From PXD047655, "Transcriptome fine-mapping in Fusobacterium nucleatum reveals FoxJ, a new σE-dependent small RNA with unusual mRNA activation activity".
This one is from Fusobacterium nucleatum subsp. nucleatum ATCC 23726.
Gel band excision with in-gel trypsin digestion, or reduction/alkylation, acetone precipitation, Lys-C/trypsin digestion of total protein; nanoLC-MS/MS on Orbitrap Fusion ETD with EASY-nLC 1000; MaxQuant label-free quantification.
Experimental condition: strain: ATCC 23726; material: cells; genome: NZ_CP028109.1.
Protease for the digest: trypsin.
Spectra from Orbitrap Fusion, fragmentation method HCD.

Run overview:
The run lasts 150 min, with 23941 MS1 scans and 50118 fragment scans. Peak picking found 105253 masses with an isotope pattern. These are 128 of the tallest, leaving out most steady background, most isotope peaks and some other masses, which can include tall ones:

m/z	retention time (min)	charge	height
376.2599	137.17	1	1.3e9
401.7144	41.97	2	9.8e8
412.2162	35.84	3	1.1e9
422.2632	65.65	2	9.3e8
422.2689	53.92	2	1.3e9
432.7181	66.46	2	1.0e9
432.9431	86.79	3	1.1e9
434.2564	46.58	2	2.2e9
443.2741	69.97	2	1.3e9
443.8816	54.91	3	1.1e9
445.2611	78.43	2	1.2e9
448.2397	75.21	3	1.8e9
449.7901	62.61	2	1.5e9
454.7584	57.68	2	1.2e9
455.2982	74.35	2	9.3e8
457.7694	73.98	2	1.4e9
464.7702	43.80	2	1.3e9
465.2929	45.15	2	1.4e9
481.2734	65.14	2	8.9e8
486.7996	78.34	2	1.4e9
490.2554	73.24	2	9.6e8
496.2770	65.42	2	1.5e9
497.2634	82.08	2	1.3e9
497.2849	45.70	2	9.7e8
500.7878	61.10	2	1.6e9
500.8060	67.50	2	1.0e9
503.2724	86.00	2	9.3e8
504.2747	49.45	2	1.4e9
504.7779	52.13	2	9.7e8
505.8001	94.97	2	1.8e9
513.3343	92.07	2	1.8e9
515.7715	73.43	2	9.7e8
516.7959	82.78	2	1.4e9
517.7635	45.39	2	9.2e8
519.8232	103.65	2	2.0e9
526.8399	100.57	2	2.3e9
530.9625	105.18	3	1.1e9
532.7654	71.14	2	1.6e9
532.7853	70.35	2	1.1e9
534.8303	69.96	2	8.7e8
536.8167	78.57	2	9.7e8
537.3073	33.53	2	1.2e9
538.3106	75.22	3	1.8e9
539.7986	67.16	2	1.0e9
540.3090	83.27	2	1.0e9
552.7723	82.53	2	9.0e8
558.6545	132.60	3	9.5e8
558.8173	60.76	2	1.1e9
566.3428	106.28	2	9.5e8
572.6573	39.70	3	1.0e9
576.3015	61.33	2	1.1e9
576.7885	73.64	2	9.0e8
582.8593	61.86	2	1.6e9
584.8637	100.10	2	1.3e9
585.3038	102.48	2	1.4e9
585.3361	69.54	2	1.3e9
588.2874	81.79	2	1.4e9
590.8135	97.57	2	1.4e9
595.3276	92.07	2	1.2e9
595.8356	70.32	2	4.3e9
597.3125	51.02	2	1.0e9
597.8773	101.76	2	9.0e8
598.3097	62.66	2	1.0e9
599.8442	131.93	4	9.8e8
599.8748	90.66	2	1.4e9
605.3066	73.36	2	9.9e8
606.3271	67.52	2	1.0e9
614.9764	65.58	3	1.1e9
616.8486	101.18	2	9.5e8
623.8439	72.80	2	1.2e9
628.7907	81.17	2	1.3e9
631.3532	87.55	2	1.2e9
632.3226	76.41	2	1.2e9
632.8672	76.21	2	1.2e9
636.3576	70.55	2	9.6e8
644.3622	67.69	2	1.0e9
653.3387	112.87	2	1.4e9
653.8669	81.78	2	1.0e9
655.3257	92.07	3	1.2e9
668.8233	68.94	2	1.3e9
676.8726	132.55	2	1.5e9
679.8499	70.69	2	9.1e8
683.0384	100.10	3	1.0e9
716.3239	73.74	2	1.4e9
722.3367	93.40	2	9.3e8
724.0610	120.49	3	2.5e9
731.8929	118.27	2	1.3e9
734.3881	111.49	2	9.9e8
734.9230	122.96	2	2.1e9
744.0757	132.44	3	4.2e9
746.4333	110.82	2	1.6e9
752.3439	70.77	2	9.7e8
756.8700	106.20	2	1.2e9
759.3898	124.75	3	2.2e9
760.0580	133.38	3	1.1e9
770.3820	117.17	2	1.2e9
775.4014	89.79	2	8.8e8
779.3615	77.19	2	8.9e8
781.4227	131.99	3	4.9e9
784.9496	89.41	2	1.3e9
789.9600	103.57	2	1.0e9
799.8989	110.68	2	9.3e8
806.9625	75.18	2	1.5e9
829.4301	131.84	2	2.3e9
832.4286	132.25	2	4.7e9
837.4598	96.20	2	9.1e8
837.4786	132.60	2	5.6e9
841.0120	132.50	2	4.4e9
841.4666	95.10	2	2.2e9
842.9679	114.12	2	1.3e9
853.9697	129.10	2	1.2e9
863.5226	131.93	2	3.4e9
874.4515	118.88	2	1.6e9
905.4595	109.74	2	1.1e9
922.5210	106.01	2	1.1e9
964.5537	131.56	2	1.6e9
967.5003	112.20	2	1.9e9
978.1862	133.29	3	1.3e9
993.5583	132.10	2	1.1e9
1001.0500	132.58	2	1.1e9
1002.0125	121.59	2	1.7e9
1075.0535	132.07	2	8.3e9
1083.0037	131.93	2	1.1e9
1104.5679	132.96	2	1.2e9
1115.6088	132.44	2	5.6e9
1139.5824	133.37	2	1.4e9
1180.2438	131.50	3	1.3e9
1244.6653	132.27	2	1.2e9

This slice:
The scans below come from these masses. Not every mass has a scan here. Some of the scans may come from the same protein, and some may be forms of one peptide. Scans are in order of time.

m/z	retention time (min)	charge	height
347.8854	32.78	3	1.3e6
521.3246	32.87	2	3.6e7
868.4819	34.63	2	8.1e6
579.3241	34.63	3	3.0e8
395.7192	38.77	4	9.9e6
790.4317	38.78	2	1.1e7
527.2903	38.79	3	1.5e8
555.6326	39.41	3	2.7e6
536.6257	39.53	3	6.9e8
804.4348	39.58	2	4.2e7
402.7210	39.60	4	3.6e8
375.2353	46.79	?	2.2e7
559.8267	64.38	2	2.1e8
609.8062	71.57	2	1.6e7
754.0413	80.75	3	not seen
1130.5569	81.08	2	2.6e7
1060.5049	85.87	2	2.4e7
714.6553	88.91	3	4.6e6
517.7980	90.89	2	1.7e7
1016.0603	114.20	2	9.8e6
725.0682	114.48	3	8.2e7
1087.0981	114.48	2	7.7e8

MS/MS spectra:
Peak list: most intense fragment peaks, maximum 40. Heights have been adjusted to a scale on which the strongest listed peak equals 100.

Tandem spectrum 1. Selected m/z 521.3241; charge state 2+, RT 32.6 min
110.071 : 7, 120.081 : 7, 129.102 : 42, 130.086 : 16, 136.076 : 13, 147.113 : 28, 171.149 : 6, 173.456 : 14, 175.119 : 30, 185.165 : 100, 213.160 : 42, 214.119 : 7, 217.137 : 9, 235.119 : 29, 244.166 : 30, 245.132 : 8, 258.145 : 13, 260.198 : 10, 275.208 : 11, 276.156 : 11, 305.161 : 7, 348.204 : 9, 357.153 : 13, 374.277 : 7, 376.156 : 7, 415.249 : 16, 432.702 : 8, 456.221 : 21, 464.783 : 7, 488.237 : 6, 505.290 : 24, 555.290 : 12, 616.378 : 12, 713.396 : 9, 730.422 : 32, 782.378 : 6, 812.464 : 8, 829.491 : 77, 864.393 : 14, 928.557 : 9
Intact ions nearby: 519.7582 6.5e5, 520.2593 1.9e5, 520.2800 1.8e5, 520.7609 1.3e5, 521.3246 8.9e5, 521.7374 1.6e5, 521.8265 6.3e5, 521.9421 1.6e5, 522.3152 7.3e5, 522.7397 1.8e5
Proposed peptide: LVVNNQVKK
Conf.: 0.99
From: 3-oxoacid CoA-transferase, A subunit (ctfA, D5RCS0)
Marked peaks: 129.102 (y(1)-H2O), 130.086 (y(1)-NH3), 147.113 (y(1)), 185.165 (a(2)), 213.160 (b(2)), 214.119 (internal VN), 275.208 (y(2)), 357.153 (internal NNQ), 374.277 (y(3)), 415.249 (y(7)(2+)), 456.221 (internal VNNQ), 464.783 (y(8)(2+)), 616.378 (y(5)), 713.396 (y(6)-NH3), 730.422 (y(6)), 812.464 (y(7)-NH3), 829.491 (y(7)), 928.557 (y(8))

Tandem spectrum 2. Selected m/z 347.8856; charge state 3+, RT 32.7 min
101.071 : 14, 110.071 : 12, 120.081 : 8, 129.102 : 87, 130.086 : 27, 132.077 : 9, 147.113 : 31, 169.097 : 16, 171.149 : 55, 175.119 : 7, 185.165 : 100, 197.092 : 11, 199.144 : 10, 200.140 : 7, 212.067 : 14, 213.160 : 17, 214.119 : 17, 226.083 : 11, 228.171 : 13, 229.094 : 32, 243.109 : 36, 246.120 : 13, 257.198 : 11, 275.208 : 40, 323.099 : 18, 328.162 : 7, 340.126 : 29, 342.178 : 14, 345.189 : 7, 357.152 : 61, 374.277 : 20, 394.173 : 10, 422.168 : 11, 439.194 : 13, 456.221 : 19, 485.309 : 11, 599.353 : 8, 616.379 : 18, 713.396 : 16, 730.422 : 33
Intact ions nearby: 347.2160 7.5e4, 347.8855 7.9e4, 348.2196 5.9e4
Same neutral mass as scan 1, at another charge and at about the same time. The peaks in common include that scan's b(2), y(1), y(2), y(3), y(5) and y(6).
Proposed peptide: LVVNNQVKK
Conf.: 0.99
From: 3-oxoacid CoA-transferase, A subunit (ctfA, D5RCS0)
Marked peaks: 101.071 (Q immonium), 129.102 (y(1)-H2O), 130.086 (y(1)-NH3), 147.113 (y(1)), 185.165 (a(2)), 213.160 (b(2)), 257.198 (y(2)-H2O), 275.208 (y(2)), 328.162 (internal VNN), 342.178 (internal NQV), 357.152 (internal NNQ), 374.277 (y(3)), 456.221 (internal VNNQ), 485.309 (y(4)-NH3), 599.353 (y(5)-NH3), 616.379 (y(5)), 713.396 (y(6)-NH3), 730.422 (y(6))

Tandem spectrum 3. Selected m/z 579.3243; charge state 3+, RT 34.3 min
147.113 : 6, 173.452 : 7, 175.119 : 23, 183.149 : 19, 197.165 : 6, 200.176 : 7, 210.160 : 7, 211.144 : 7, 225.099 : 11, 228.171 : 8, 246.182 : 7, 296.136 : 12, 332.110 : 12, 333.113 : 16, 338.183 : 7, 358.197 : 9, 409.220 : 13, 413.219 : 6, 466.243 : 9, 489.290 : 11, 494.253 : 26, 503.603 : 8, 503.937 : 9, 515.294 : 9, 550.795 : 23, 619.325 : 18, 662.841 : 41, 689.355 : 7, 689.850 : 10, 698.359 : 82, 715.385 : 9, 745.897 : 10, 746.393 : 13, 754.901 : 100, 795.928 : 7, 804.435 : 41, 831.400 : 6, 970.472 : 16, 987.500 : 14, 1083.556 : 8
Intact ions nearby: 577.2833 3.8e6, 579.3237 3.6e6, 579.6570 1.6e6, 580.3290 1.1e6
Proposed peptide: KVIASHIGTNPETGRR
Conf.: 0.99
From: 3-oxoacid CoA-transferase, A subunit (ctfA, D5RCS0)
Marked peaks: 175.119 (y(1)), 200.176 (a(2)), 210.160 (b(2)-H2O), 211.144 (b(2)-NH3), 225.099 (internal SH), 228.171 (b(2)), 296.136 (internal ASH), 338.183 (internal SHI), 358.197 (y(6)(2+)), 409.220 (internal IASH), 489.290 (y(4)), 494.253 (y(9)(2+)), 503.603 (y(14)(3+)), 503.937 (y(14)(3+) iso1), 550.795 (y(10)(2+)), 619.325 (y(11)(2+)), 662.841 (y(12)(2+)), 689.355 (y(13)-H2O(2+)), 689.850 (y(13)-NH3(2+)), 698.359 (y(13)(2+)), 715.385 (y(6)), 745.897 (y(14)-H2O(2+)), 746.393 (y(14)-NH3(2+)), 754.901 (y(14)(2+)), 795.928 (y(15)-NH3(2+)), 804.435 (y(15)(2+)), 970.472 (y(9)-NH3), 987.500 (y(9)), 1083.556 (y(10)-NH3)

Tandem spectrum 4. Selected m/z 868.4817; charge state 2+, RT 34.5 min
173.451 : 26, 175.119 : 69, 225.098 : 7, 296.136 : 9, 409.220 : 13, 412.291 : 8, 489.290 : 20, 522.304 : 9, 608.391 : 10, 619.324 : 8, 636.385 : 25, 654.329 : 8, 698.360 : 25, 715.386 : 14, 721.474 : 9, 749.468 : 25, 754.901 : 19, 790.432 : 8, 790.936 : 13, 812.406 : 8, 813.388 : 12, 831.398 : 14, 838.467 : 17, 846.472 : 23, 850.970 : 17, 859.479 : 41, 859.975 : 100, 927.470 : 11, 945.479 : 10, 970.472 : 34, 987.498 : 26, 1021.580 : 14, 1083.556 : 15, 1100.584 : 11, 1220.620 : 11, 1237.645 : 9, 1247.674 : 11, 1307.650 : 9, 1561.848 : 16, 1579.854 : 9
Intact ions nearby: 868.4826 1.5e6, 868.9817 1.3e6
The same neutral mass as scan 3, at another charge and at about the same time. The peaks in common include scan 3's y(1), y(4), y(6), y(9), y(11)(2+), y(13)(2+) and y(14)(2+).
Proposed peptide: KVIASHIGTNPETGRR
Conf.: 0.99
From: 3-oxoacid CoA-transferase, A subunit (ctfA, D5RCS0)
Marked peaks: 175.119 (y(1)), 225.098 (internal SH), 296.136 (internal ASH), 409.220 (internal IASH), 412.291 (b(4)), 489.290 (y(4)), 608.391 (a(6)), 619.324 (y(11)(2+)), 636.385 (b(6)), 654.329 (y(12)-NH3(2+)), 698.360 (y(13)(2+)), 715.386 (y(6)), 721.474 (a(7)), 749.468 (b(7)), 754.901 (y(14)(2+)), 812.406 (y(7)-NH3), 859.479 (p-H2O(2+)), 859.975 (p-NH3(2+)), 970.472 (y(9)-NH3), 987.498 (y(9)), 1021.580 (b(10)), 1083.556 (y(10)-NH3), 1100.584 (y(10)), 1220.620 (y(11)-NH3), 1237.645 (y(11)), 1247.674 (b(12)), 1307.650 (y(12)-NH3), 1561.848 (b(15))

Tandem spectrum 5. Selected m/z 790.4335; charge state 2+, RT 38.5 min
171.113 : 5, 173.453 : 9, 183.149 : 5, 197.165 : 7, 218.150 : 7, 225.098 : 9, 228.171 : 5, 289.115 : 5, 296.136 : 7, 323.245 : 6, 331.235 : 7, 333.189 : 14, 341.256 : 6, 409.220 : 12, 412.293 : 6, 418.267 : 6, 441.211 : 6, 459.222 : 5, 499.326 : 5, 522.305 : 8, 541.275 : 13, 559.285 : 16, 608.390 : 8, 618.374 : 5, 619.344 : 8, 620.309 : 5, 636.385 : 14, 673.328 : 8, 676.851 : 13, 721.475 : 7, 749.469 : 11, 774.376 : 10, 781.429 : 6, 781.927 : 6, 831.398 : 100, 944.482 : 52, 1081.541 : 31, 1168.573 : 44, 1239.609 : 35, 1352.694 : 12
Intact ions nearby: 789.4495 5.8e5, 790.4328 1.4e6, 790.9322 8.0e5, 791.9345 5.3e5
Compared with scan 4, this peptide measures about 156.10 Da lighter. Shared peaks include that scan's b(4), b(6) and b(7). Shifted by that mass: scan 4's y(4) to 333.189 (y(3) here), y(6) to 559.285 (y(5) here), y(9) to 831.398 (y(8) here), y(10) to 944.482 (y(9) here), y(11) to 1081.541 (y(10) here).
Proposed peptide: KVIASHIGTNPETGR
Conf.: 0.99
From: 3-oxoacid CoA-transferase, A subunit (ctfA, D5RCS0)
Marked peaks: 171.113 (internal IG), 225.098 (internal SH), 228.171 (b(2)), 296.136 (internal ASH), 323.245 (b(3)-H2O), 333.189 (y(3)), 341.256 (b(3)), 409.220 (internal IASH), 412.293 (b(4)), 499.326 (b(5)), 541.275 (y(10)(2+)), 559.285 (y(5)), 608.390 (a(6)), 618.374 (b(6)-H2O), 620.309 (y(12)(2+)), 636.385 (b(6)), 673.328 (y(6)), 676.851 (y(13)(2+)), 721.475 (a(7)), 749.469 (b(7)), 774.376 (y(7)), 781.429 (p-H2O(2+)), 781.927 (p-NH3(2+)), 831.398 (y(8)), 944.482 (y(9)), 1081.541 (y(10)), 1168.573 (y(11)), 1239.609 (y(12)), 1352.694 (y(13))

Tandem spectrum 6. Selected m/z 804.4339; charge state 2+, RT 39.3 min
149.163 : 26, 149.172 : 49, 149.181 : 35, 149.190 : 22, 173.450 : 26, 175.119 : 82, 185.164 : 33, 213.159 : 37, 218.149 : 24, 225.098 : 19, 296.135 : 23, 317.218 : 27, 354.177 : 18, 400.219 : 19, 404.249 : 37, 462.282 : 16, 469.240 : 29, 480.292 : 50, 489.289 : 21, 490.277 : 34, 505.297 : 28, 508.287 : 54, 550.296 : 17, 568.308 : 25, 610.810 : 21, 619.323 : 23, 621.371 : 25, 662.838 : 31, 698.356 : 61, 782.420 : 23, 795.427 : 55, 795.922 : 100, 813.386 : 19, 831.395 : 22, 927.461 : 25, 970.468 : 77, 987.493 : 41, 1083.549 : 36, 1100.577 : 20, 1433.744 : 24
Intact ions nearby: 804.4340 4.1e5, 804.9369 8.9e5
Compared with scan 4, the neutral mass is about 128.10 Da lighter. Recurring here: that scan's y(1), y(4), y(9), y(10), y(11)(2+) and y(13)(2+). Moved by the same mass: scan 4's b(6) to 508.287 (b(5) here), b(7) to 621.371 (b(6) here), b(15) to 1433.744 (b(14) here).
Proposed peptide: VIASHIGTNPETGRR
Conf.: 0.99
From: 3-oxoacid CoA-transferase, A subunit (ctfA, D5RCS0)
Marked peaks: 175.119 (y(1)), 185.164 (a(2)), 213.159 (b(2)), 225.098 (internal SH), 296.135 (internal ASH), 480.292 (a(5)), 489.289 (y(4)), 490.277 (b(5)-H2O), 508.287 (b(5)), 610.810 (b(12)(2+)), 619.323 (y(11)(2+)), 621.371 (b(6)), 662.838 (y(12)(2+)), 698.356 (y(13)(2+)), 795.427 (p-H2O(2+)), 795.922 (p-NH3(2+)), 970.468 (y(9)-NH3), 987.493 (y(9)), 1083.549 (y(10)-NH3), 1100.577 (y(10)), 1433.744 (b(14))

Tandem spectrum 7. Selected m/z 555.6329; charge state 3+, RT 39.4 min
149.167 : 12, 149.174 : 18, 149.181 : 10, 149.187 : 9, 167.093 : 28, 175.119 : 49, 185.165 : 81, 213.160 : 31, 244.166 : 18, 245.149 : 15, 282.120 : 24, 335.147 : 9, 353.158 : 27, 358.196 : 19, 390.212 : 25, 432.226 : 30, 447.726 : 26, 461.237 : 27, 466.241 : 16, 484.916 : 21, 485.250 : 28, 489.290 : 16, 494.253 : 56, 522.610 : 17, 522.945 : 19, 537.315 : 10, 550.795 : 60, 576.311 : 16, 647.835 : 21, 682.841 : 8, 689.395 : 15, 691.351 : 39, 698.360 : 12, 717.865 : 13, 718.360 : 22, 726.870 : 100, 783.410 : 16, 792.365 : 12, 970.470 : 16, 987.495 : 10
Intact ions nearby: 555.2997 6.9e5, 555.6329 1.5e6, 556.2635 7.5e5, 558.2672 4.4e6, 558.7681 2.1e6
Relative to scan 6, this peptide measures about 57.02 Da heavier. Recurring here: that scan's b(2), y(1), y(4) and y(9). Shifted by that mass, divided by the ion's charge: scan 6's y(11)(2+) to 647.835, y(12)(2+) to 691.351, y(13)(2+) to 726.870.
Proposed peptide: VIASH[Carbamidomethyl]IGTNPETGRR
Conf.: 0.90
From: 3-oxoacid CoA-transferase, A subunit (ctfA, D5RCS0)
Marked peaks: 175.119 (y(1)), 185.165 (a(2)), 213.160 (b(2)), 245.149 (y(4)(2+)), 282.120 (internal SH[Carbamidomethyl]), 335.147 (internal ASH[Carbamidomethyl]-H2O), 353.158 (internal ASH[Carbamidomethyl]), 358.196 (y(6)(2+)), 461.237 (y(12)(3+)), 466.241 (internal IASH[Carbamidomethyl]), 484.916 (y(13)(3+)), 485.250 (y(9)-H2O(2+)), 489.290 (y(4)), 494.253 (y(9)(2+)), 522.610 (y(14)(3+)), 522.945 (y(14)(3+) iso1), 550.795 (y(10)(2+)), 647.835 (y(11)(2+)), 682.841 (y(12)-NH3(2+)), 691.351 (y(12)(2+)), 698.360 (y(6)-NH3), 717.865 (y(13)-H2O(2+)), 718.360 (y(13)-NH3(2+)), 726.870 (y(13)(2+)), 783.410 (y(14)(2+)), 970.470 (y(9)-NH3), 987.495 (y(9))

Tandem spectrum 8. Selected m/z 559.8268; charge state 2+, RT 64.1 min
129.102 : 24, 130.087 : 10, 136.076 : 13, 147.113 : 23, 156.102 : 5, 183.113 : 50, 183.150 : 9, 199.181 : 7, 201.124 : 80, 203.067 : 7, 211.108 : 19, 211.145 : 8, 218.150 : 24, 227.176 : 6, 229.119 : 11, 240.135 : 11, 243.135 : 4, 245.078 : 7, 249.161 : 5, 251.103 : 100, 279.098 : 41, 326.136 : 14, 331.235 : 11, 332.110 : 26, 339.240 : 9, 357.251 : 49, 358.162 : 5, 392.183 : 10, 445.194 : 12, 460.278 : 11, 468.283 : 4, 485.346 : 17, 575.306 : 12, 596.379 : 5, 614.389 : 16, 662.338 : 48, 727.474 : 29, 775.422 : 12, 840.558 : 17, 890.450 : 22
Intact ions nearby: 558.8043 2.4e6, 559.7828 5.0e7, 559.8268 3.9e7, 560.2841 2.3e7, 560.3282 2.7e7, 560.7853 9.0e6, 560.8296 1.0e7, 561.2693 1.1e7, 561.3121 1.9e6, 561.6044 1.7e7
Proposed peptide: DYLLEKPIK
Conf.: 0.50
Runners-up: DYLLEKPLK 0.50
The I/L forms fit the peaks equally well.
From: 3-oxoacid CoA-transferase, A subunit (ctfA, D5RCS0)
Marked peaks (top candidate): 129.102 (y(1)-H2O), 130.087 (y(1)-NH3), 136.076 (Y immonium), 147.113 (y(1)), 183.150 (internal PI-CO), 199.181 (internal LL-CO), 211.145 (internal PI), 227.176 (internal LL), 243.135 (internal LE), 251.103 (a(2)), 279.098 (b(2)), 339.240 (y(3)-H2O), 357.251 (y(3)), 392.183 (b(3)), 468.283 (internal LEKP), 485.346 (y(4)), 596.379 (y(5)-H2O), 614.389 (y(5)), 727.474 (y(6)), 840.558 (y(7))
Looks chimeric with: EVDLSDEIAK/2 at m/z 559.78, with 218.150 (y(2)), 229.119 (b(2)), 331.235 (y(3)), 460.278 (y(4)), 575.306 (y(5)), 662.338 (y(6)), 775.422 (y(7)), 890.450 (y(8))

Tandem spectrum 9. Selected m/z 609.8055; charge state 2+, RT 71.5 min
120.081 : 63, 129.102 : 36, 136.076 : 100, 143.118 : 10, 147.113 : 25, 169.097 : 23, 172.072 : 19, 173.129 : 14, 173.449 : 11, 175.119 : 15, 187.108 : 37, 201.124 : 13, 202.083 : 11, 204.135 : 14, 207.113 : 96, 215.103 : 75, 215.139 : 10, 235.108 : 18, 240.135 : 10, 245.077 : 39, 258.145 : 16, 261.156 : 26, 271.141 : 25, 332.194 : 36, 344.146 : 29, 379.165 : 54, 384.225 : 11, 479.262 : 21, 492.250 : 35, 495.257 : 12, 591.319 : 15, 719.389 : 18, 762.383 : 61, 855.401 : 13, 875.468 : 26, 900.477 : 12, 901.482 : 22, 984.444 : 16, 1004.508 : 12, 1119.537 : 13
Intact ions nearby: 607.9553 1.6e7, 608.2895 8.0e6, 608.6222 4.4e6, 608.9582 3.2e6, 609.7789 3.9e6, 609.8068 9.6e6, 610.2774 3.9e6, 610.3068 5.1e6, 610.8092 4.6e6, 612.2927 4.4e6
Proposed peptide: VDELGNVICEK
Conf.: 0.99
From: 3-oxoacid CoA-transferase, A subunit (ctfA, D5RCS0)
Marked peaks: 129.102 (y(1)-H2O), 147.113 (y(1)), 187.108 (a(2)), 215.103 (b(2)), 258.145 (y(2)-H2O), 271.141 (internal GNV), 344.146 (b(3)), 379.165 (y(3)), 384.225 (internal LGNV), 492.250 (y(4)), 591.319 (y(5)), 762.383 (y(7)), 875.468 (y(8)), 1004.508 (y(9)), 1119.537 (y(10))

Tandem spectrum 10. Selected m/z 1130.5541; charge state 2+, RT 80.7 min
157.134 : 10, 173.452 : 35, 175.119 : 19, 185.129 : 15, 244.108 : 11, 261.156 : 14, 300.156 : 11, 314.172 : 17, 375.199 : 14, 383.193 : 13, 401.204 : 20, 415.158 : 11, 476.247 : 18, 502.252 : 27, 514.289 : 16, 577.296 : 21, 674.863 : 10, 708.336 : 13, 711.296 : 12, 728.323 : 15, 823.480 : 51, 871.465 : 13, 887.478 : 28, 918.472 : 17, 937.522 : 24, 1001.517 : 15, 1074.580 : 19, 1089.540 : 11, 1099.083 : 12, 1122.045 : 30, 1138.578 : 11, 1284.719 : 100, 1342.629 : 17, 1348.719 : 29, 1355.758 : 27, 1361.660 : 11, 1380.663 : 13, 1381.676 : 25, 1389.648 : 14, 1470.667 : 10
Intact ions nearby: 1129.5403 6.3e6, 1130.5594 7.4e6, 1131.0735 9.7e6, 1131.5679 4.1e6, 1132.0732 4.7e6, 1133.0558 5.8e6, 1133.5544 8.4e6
Proposed peptide: IGETLIYHENGNPLMTTNNK picked at isotope +1
Conf.: 0.90
From: MORN repeat protein (HMPREF0397_0397, D5RB12)
Marked peaks: 261.156 (y(2)), 300.156 (b(3)), 375.199 (y(3)), 383.193 (b(4)-H2O), 401.204 (b(4)), 415.158 (internal ENGN), 476.247 (y(4)), 514.289 (b(5)), 577.296 (y(5)), 708.336 (y(6)), 918.472 (y(8)), 1089.540 (y(10))
Looks chimeric with: AIEANNDLAPLHNPANLM[Oxidation]GIR/2 at m/z 1130.58, with 175.119 (y(1)), 185.129 (b(2)), 314.172 (b(3)), 728.323 (b(7)), 887.478 (y(8)), 1001.517 (y(9)), 1138.578 (y(10)), 1348.719 (y(12))

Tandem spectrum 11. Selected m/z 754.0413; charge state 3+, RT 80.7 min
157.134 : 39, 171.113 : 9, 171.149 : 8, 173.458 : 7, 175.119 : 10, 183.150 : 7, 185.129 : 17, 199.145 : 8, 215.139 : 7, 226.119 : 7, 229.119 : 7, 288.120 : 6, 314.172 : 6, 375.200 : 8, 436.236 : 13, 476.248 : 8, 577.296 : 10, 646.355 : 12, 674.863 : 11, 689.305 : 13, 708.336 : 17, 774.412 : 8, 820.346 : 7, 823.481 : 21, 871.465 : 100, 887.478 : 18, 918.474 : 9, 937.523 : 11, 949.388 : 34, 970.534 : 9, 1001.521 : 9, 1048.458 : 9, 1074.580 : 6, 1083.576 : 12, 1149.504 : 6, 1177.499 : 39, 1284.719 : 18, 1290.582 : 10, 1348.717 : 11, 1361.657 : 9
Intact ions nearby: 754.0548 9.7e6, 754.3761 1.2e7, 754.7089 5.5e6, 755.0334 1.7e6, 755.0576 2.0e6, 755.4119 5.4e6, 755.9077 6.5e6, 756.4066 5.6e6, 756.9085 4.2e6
Proposed peptide: RMQSGEMEVELVPQGTLAER
Conf.: 0.98
From: 3-oxoacid CoA-transferase, A subunit (ctfA, D5RCS0)
Marked peaks: 175.119 (y(1)), 215.139 (internal TL), 226.119 (internal PQ), 229.119 (internal EV), 375.200 (y(3)), 436.236 (y(8)(2+)), 646.355 (y(6)), 689.305 (b(6)), 774.412 (y(7)), 820.346 (b(7)), 871.465 (y(8)), 949.388 (b(8)), 970.534 (y(9)), 1048.458 (b(9)), 1149.504 (a(10)), 1177.499 (b(10)), 1290.582 (b(11))
Looks chimeric with: AIEANNDLAPLHNPANLM[Oxidation]GIR/3 at m/z 754.06, with 185.129 (b(2)), 314.172 (b(3)), 887.478 (y(8)), 1001.521 (y(9)), 1348.717 (y(12))

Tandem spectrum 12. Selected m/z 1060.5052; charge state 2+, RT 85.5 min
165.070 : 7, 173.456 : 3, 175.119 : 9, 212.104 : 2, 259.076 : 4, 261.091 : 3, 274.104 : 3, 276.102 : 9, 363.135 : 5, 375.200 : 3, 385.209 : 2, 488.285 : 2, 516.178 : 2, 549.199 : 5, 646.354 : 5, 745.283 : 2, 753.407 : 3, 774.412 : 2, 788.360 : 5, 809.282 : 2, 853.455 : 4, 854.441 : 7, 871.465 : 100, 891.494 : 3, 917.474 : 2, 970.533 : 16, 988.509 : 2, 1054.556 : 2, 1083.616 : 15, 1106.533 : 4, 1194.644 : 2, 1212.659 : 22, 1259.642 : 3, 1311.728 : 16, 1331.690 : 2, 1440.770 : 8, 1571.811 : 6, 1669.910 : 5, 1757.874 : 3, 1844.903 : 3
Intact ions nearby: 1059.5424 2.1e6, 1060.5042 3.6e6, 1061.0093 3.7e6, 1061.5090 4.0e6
Relative to scan 11, the neutral mass is about 140.11 Da lighter. The peaks in common include that scan's y(1), y(3), y(6), y(7), y(8) and y(9). Shifted by that mass: scan 11's b(6) to 549.199 (b(5) here), b(8) to 809.282 (b(7) here).
Proposed peptide: M[Oxidation]QSGEMEVELVPQGTLAER
Conf.: 0.99
From: 3-oxoacid CoA-transferase, A subunit (ctfA, D5RCS0)
Marked peaks: 175.119 (y(1)), 212.104 (b(2)-CH4SO), 259.076 (b(2)-NH3), 261.091 (internal EM), 274.104 (internal SGE), 276.102 (b(2)), 363.135 (b(3)), 375.200 (y(3)), 488.285 (y(4)), 549.199 (b(5)), 646.354 (y(6)), 745.283 (b(7)-CH4SO), 774.412 (y(7)), 809.282 (b(7)), 853.455 (y(8)-H2O), 854.441 (y(8)-NH3), 871.465 (y(8)), 970.533 (y(9)), 1083.616 (y(10)), 1194.644 (y(11)-H2O), 1212.659 (y(11)), 1311.728 (y(12)), 1440.770 (y(13)), 1571.811 (y(14)), 1757.874 (y(16)), 1844.903 (y(17))

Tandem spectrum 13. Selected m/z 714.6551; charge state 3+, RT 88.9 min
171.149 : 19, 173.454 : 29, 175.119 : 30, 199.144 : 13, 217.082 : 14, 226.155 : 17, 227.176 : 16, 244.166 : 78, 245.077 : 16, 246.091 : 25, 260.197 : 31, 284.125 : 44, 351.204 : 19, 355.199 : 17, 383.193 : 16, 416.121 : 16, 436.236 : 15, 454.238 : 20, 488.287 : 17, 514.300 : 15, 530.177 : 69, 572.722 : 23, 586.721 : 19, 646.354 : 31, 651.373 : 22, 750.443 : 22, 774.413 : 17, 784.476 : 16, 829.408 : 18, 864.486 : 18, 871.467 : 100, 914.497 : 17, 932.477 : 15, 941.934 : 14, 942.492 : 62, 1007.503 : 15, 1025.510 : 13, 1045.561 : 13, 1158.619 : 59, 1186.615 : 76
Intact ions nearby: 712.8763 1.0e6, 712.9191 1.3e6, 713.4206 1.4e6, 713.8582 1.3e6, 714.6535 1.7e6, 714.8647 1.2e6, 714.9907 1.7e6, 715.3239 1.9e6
Proposed peptide: MQSGEMEVELVPQGTLAER with a calcium ion in place of two protons (+37.947 Da) (unlocalised)
Conf.: 0.40
Runners-up: anything else 0.60
From: 3-oxoacid CoA-transferase, A subunit (ctfA, D5RCS0), if the peptide is right
Marked peaks: 175.119 (y(1)), 436.236 (y(8)(2+)), 488.287 (y(4)), 646.354 (y(6)), 774.413 (y(7)), 871.467 (y(8)), 941.934 (y(17)(2+))

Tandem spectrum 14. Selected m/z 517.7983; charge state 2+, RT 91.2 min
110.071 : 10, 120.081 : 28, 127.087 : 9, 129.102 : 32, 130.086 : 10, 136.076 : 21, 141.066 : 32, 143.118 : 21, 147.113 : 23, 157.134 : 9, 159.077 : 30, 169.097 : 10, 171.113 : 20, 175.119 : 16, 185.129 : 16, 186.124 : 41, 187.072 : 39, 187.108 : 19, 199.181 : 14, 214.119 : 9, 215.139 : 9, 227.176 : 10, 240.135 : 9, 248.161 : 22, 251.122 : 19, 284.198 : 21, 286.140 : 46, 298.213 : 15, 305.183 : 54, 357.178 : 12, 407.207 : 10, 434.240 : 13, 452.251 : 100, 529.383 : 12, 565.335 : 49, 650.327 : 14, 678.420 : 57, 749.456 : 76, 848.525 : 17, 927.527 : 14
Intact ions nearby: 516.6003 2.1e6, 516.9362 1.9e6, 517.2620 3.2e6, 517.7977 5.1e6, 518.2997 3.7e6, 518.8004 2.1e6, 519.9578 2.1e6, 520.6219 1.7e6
Proposed peptide: ADVALIFGTK
Conf.: 0.99
From: 3-oxoacid CoA-transferase, A subunit (ctfA, D5RCS0)
Marked peaks: 120.081 (F immonium), 129.102 (y(1)-H2O), 130.086 (y(1)-NH3), 143.118 (internal VA-CO), 147.113 (y(1)), 157.134 (internal AL-CO), 159.077 (a(2)), 171.113 (internal VA), 185.129 (internal AL), 187.072 (b(2)), 199.181 (internal LI-CO), 227.176 (internal LI), 248.161 (y(2)), 284.198 (internal VAL), 286.140 (b(3)), 298.213 (internal ALI), 305.183 (y(3)), 357.178 (b(4)), 434.240 (y(4)-H2O), 452.251 (y(4)), 565.335 (y(5)), 678.420 (y(6)), 749.456 (y(7)), 848.525 (y(8))

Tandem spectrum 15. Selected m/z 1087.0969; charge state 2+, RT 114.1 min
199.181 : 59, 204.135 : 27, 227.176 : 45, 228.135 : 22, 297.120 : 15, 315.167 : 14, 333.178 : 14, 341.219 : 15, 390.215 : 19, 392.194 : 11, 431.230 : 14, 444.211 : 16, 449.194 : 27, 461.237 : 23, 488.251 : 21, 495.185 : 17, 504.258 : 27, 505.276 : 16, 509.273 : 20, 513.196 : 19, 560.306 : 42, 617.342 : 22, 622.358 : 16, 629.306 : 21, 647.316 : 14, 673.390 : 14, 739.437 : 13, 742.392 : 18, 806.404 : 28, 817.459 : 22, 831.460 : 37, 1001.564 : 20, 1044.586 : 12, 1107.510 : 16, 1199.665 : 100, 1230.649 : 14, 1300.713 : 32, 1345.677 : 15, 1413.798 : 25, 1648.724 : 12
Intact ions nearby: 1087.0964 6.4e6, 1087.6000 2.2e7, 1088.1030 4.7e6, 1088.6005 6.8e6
Proposed peptide: AAGYGLGGILTPTGLGTIVQEGK
Conf.: 0.99
From: 3-oxoacid CoA-transferase, A subunit (ctfA, D5RCS0)
Marked peaks: 199.181 (internal IL-CO), 204.135 (y(2)), 227.176 (internal IL), 228.135 (internal VQ), 315.167 (y(3)-H2O), 333.178 (y(3)), 341.219 (internal IVQ), 444.211 (y(4)-NH3), 461.237 (y(4)), 560.306 (y(5)), 629.306 (b(8)-H2O), 647.316 (b(8)), 673.390 (y(6)), 742.392 (b(9)-H2O), 831.460 (y(8)), 1001.564 (y(10)), 1199.665 (y(12)), 1300.713 (y(13)), 1413.798 (y(14))

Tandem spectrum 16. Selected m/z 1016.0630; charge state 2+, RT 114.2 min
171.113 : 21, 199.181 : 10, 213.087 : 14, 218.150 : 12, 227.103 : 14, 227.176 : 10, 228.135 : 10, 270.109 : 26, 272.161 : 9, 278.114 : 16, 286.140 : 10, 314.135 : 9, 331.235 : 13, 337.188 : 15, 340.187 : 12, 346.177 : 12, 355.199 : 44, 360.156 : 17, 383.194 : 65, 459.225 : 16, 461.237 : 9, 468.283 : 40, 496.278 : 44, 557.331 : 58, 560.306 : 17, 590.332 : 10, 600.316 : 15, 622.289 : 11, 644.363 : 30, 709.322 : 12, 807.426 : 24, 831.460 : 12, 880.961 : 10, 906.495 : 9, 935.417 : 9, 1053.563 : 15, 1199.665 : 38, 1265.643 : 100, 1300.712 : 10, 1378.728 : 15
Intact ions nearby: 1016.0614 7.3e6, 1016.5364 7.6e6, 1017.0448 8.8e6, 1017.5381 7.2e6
Relative to scan 15, the neutral mass is about 142.07 Da lighter. Recurring here: scan 15's y(4), y(5), y(8), y(12) and y(13).
Proposed peptide: GYGLGGILTPTGLGTIVQEGK
Conf.: 0.90
From: 3-oxoacid CoA-transferase, A subunit (ctfA, D5RCS0)
Marked peaks: 278.114 (b(3)), 461.237 (y(4)), 560.306 (y(5)), 600.316 (b(7)-H2O), 831.460 (y(8)), 1199.665 (y(12)), 1300.712 (y(13))

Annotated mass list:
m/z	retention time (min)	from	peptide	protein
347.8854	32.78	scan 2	LVVNNQVKK	ctfA
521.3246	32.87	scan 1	LVVNNQVKK	ctfA
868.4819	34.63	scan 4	KVIASHIGTNPETGRR	ctfA
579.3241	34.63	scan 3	KVIASHIGTNPETGRR	ctfA
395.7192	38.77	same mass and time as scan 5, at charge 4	KVIASHIGTNPETGR	ctfA
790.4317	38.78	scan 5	KVIASHIGTNPETGR	ctfA
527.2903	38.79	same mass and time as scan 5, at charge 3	KVIASHIGTNPETGR	ctfA
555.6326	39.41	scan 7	VIASH[Carbamidomethyl]IGTNPETGRR	ctfA
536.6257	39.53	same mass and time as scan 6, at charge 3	VIASHIGTNPETGRR	ctfA
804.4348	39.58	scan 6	VIASHIGTNPETGRR	ctfA
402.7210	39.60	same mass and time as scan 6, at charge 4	VIASHIGTNPETGRR	ctfA
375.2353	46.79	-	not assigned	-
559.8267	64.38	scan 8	DYLLEKPIK (I or L uncertain)	ctfA
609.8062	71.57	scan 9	VDELGNVICEK	ctfA
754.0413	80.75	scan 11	RMQSGEMEVELVPQGTLAER	ctfA
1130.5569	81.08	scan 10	IGETLIYHENGNPLMTTNNK picked at isotope +1	MORN repeat protein (D5RB12)
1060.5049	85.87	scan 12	M[Oxidation]QSGEMEVELVPQGTLAER	ctfA
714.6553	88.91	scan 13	MQSGEMEVELVPQGTLAER and a calcium ion in place of two protons (+37.947 Da), position not fixed by the fragments (only a guess)	ctfA, if the peptide is right
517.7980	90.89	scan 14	ADVALIFGTK	ctfA
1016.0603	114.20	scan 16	GYGLGGILTPTGLGTIVQEGK	ctfA
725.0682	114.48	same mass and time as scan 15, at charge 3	AAGYGLGGILTPTGLGTIVQEGK	ctfA
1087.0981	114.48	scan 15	AAGYGLGGILTPTGLGTIVQEGK	ctfA

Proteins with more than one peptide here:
- Scans 1, 2, 3, 4, 5, 6, 7, 8, 9, 11, 12, 14, 15 and 16: 11 peptides of 3-oxoacid CoA-transferase, A subunit (ctfA, D5RCS0). These scans cover residues 64-106, 109-131 and 140-169 of its 217 residues. Scan 13 may belong here too.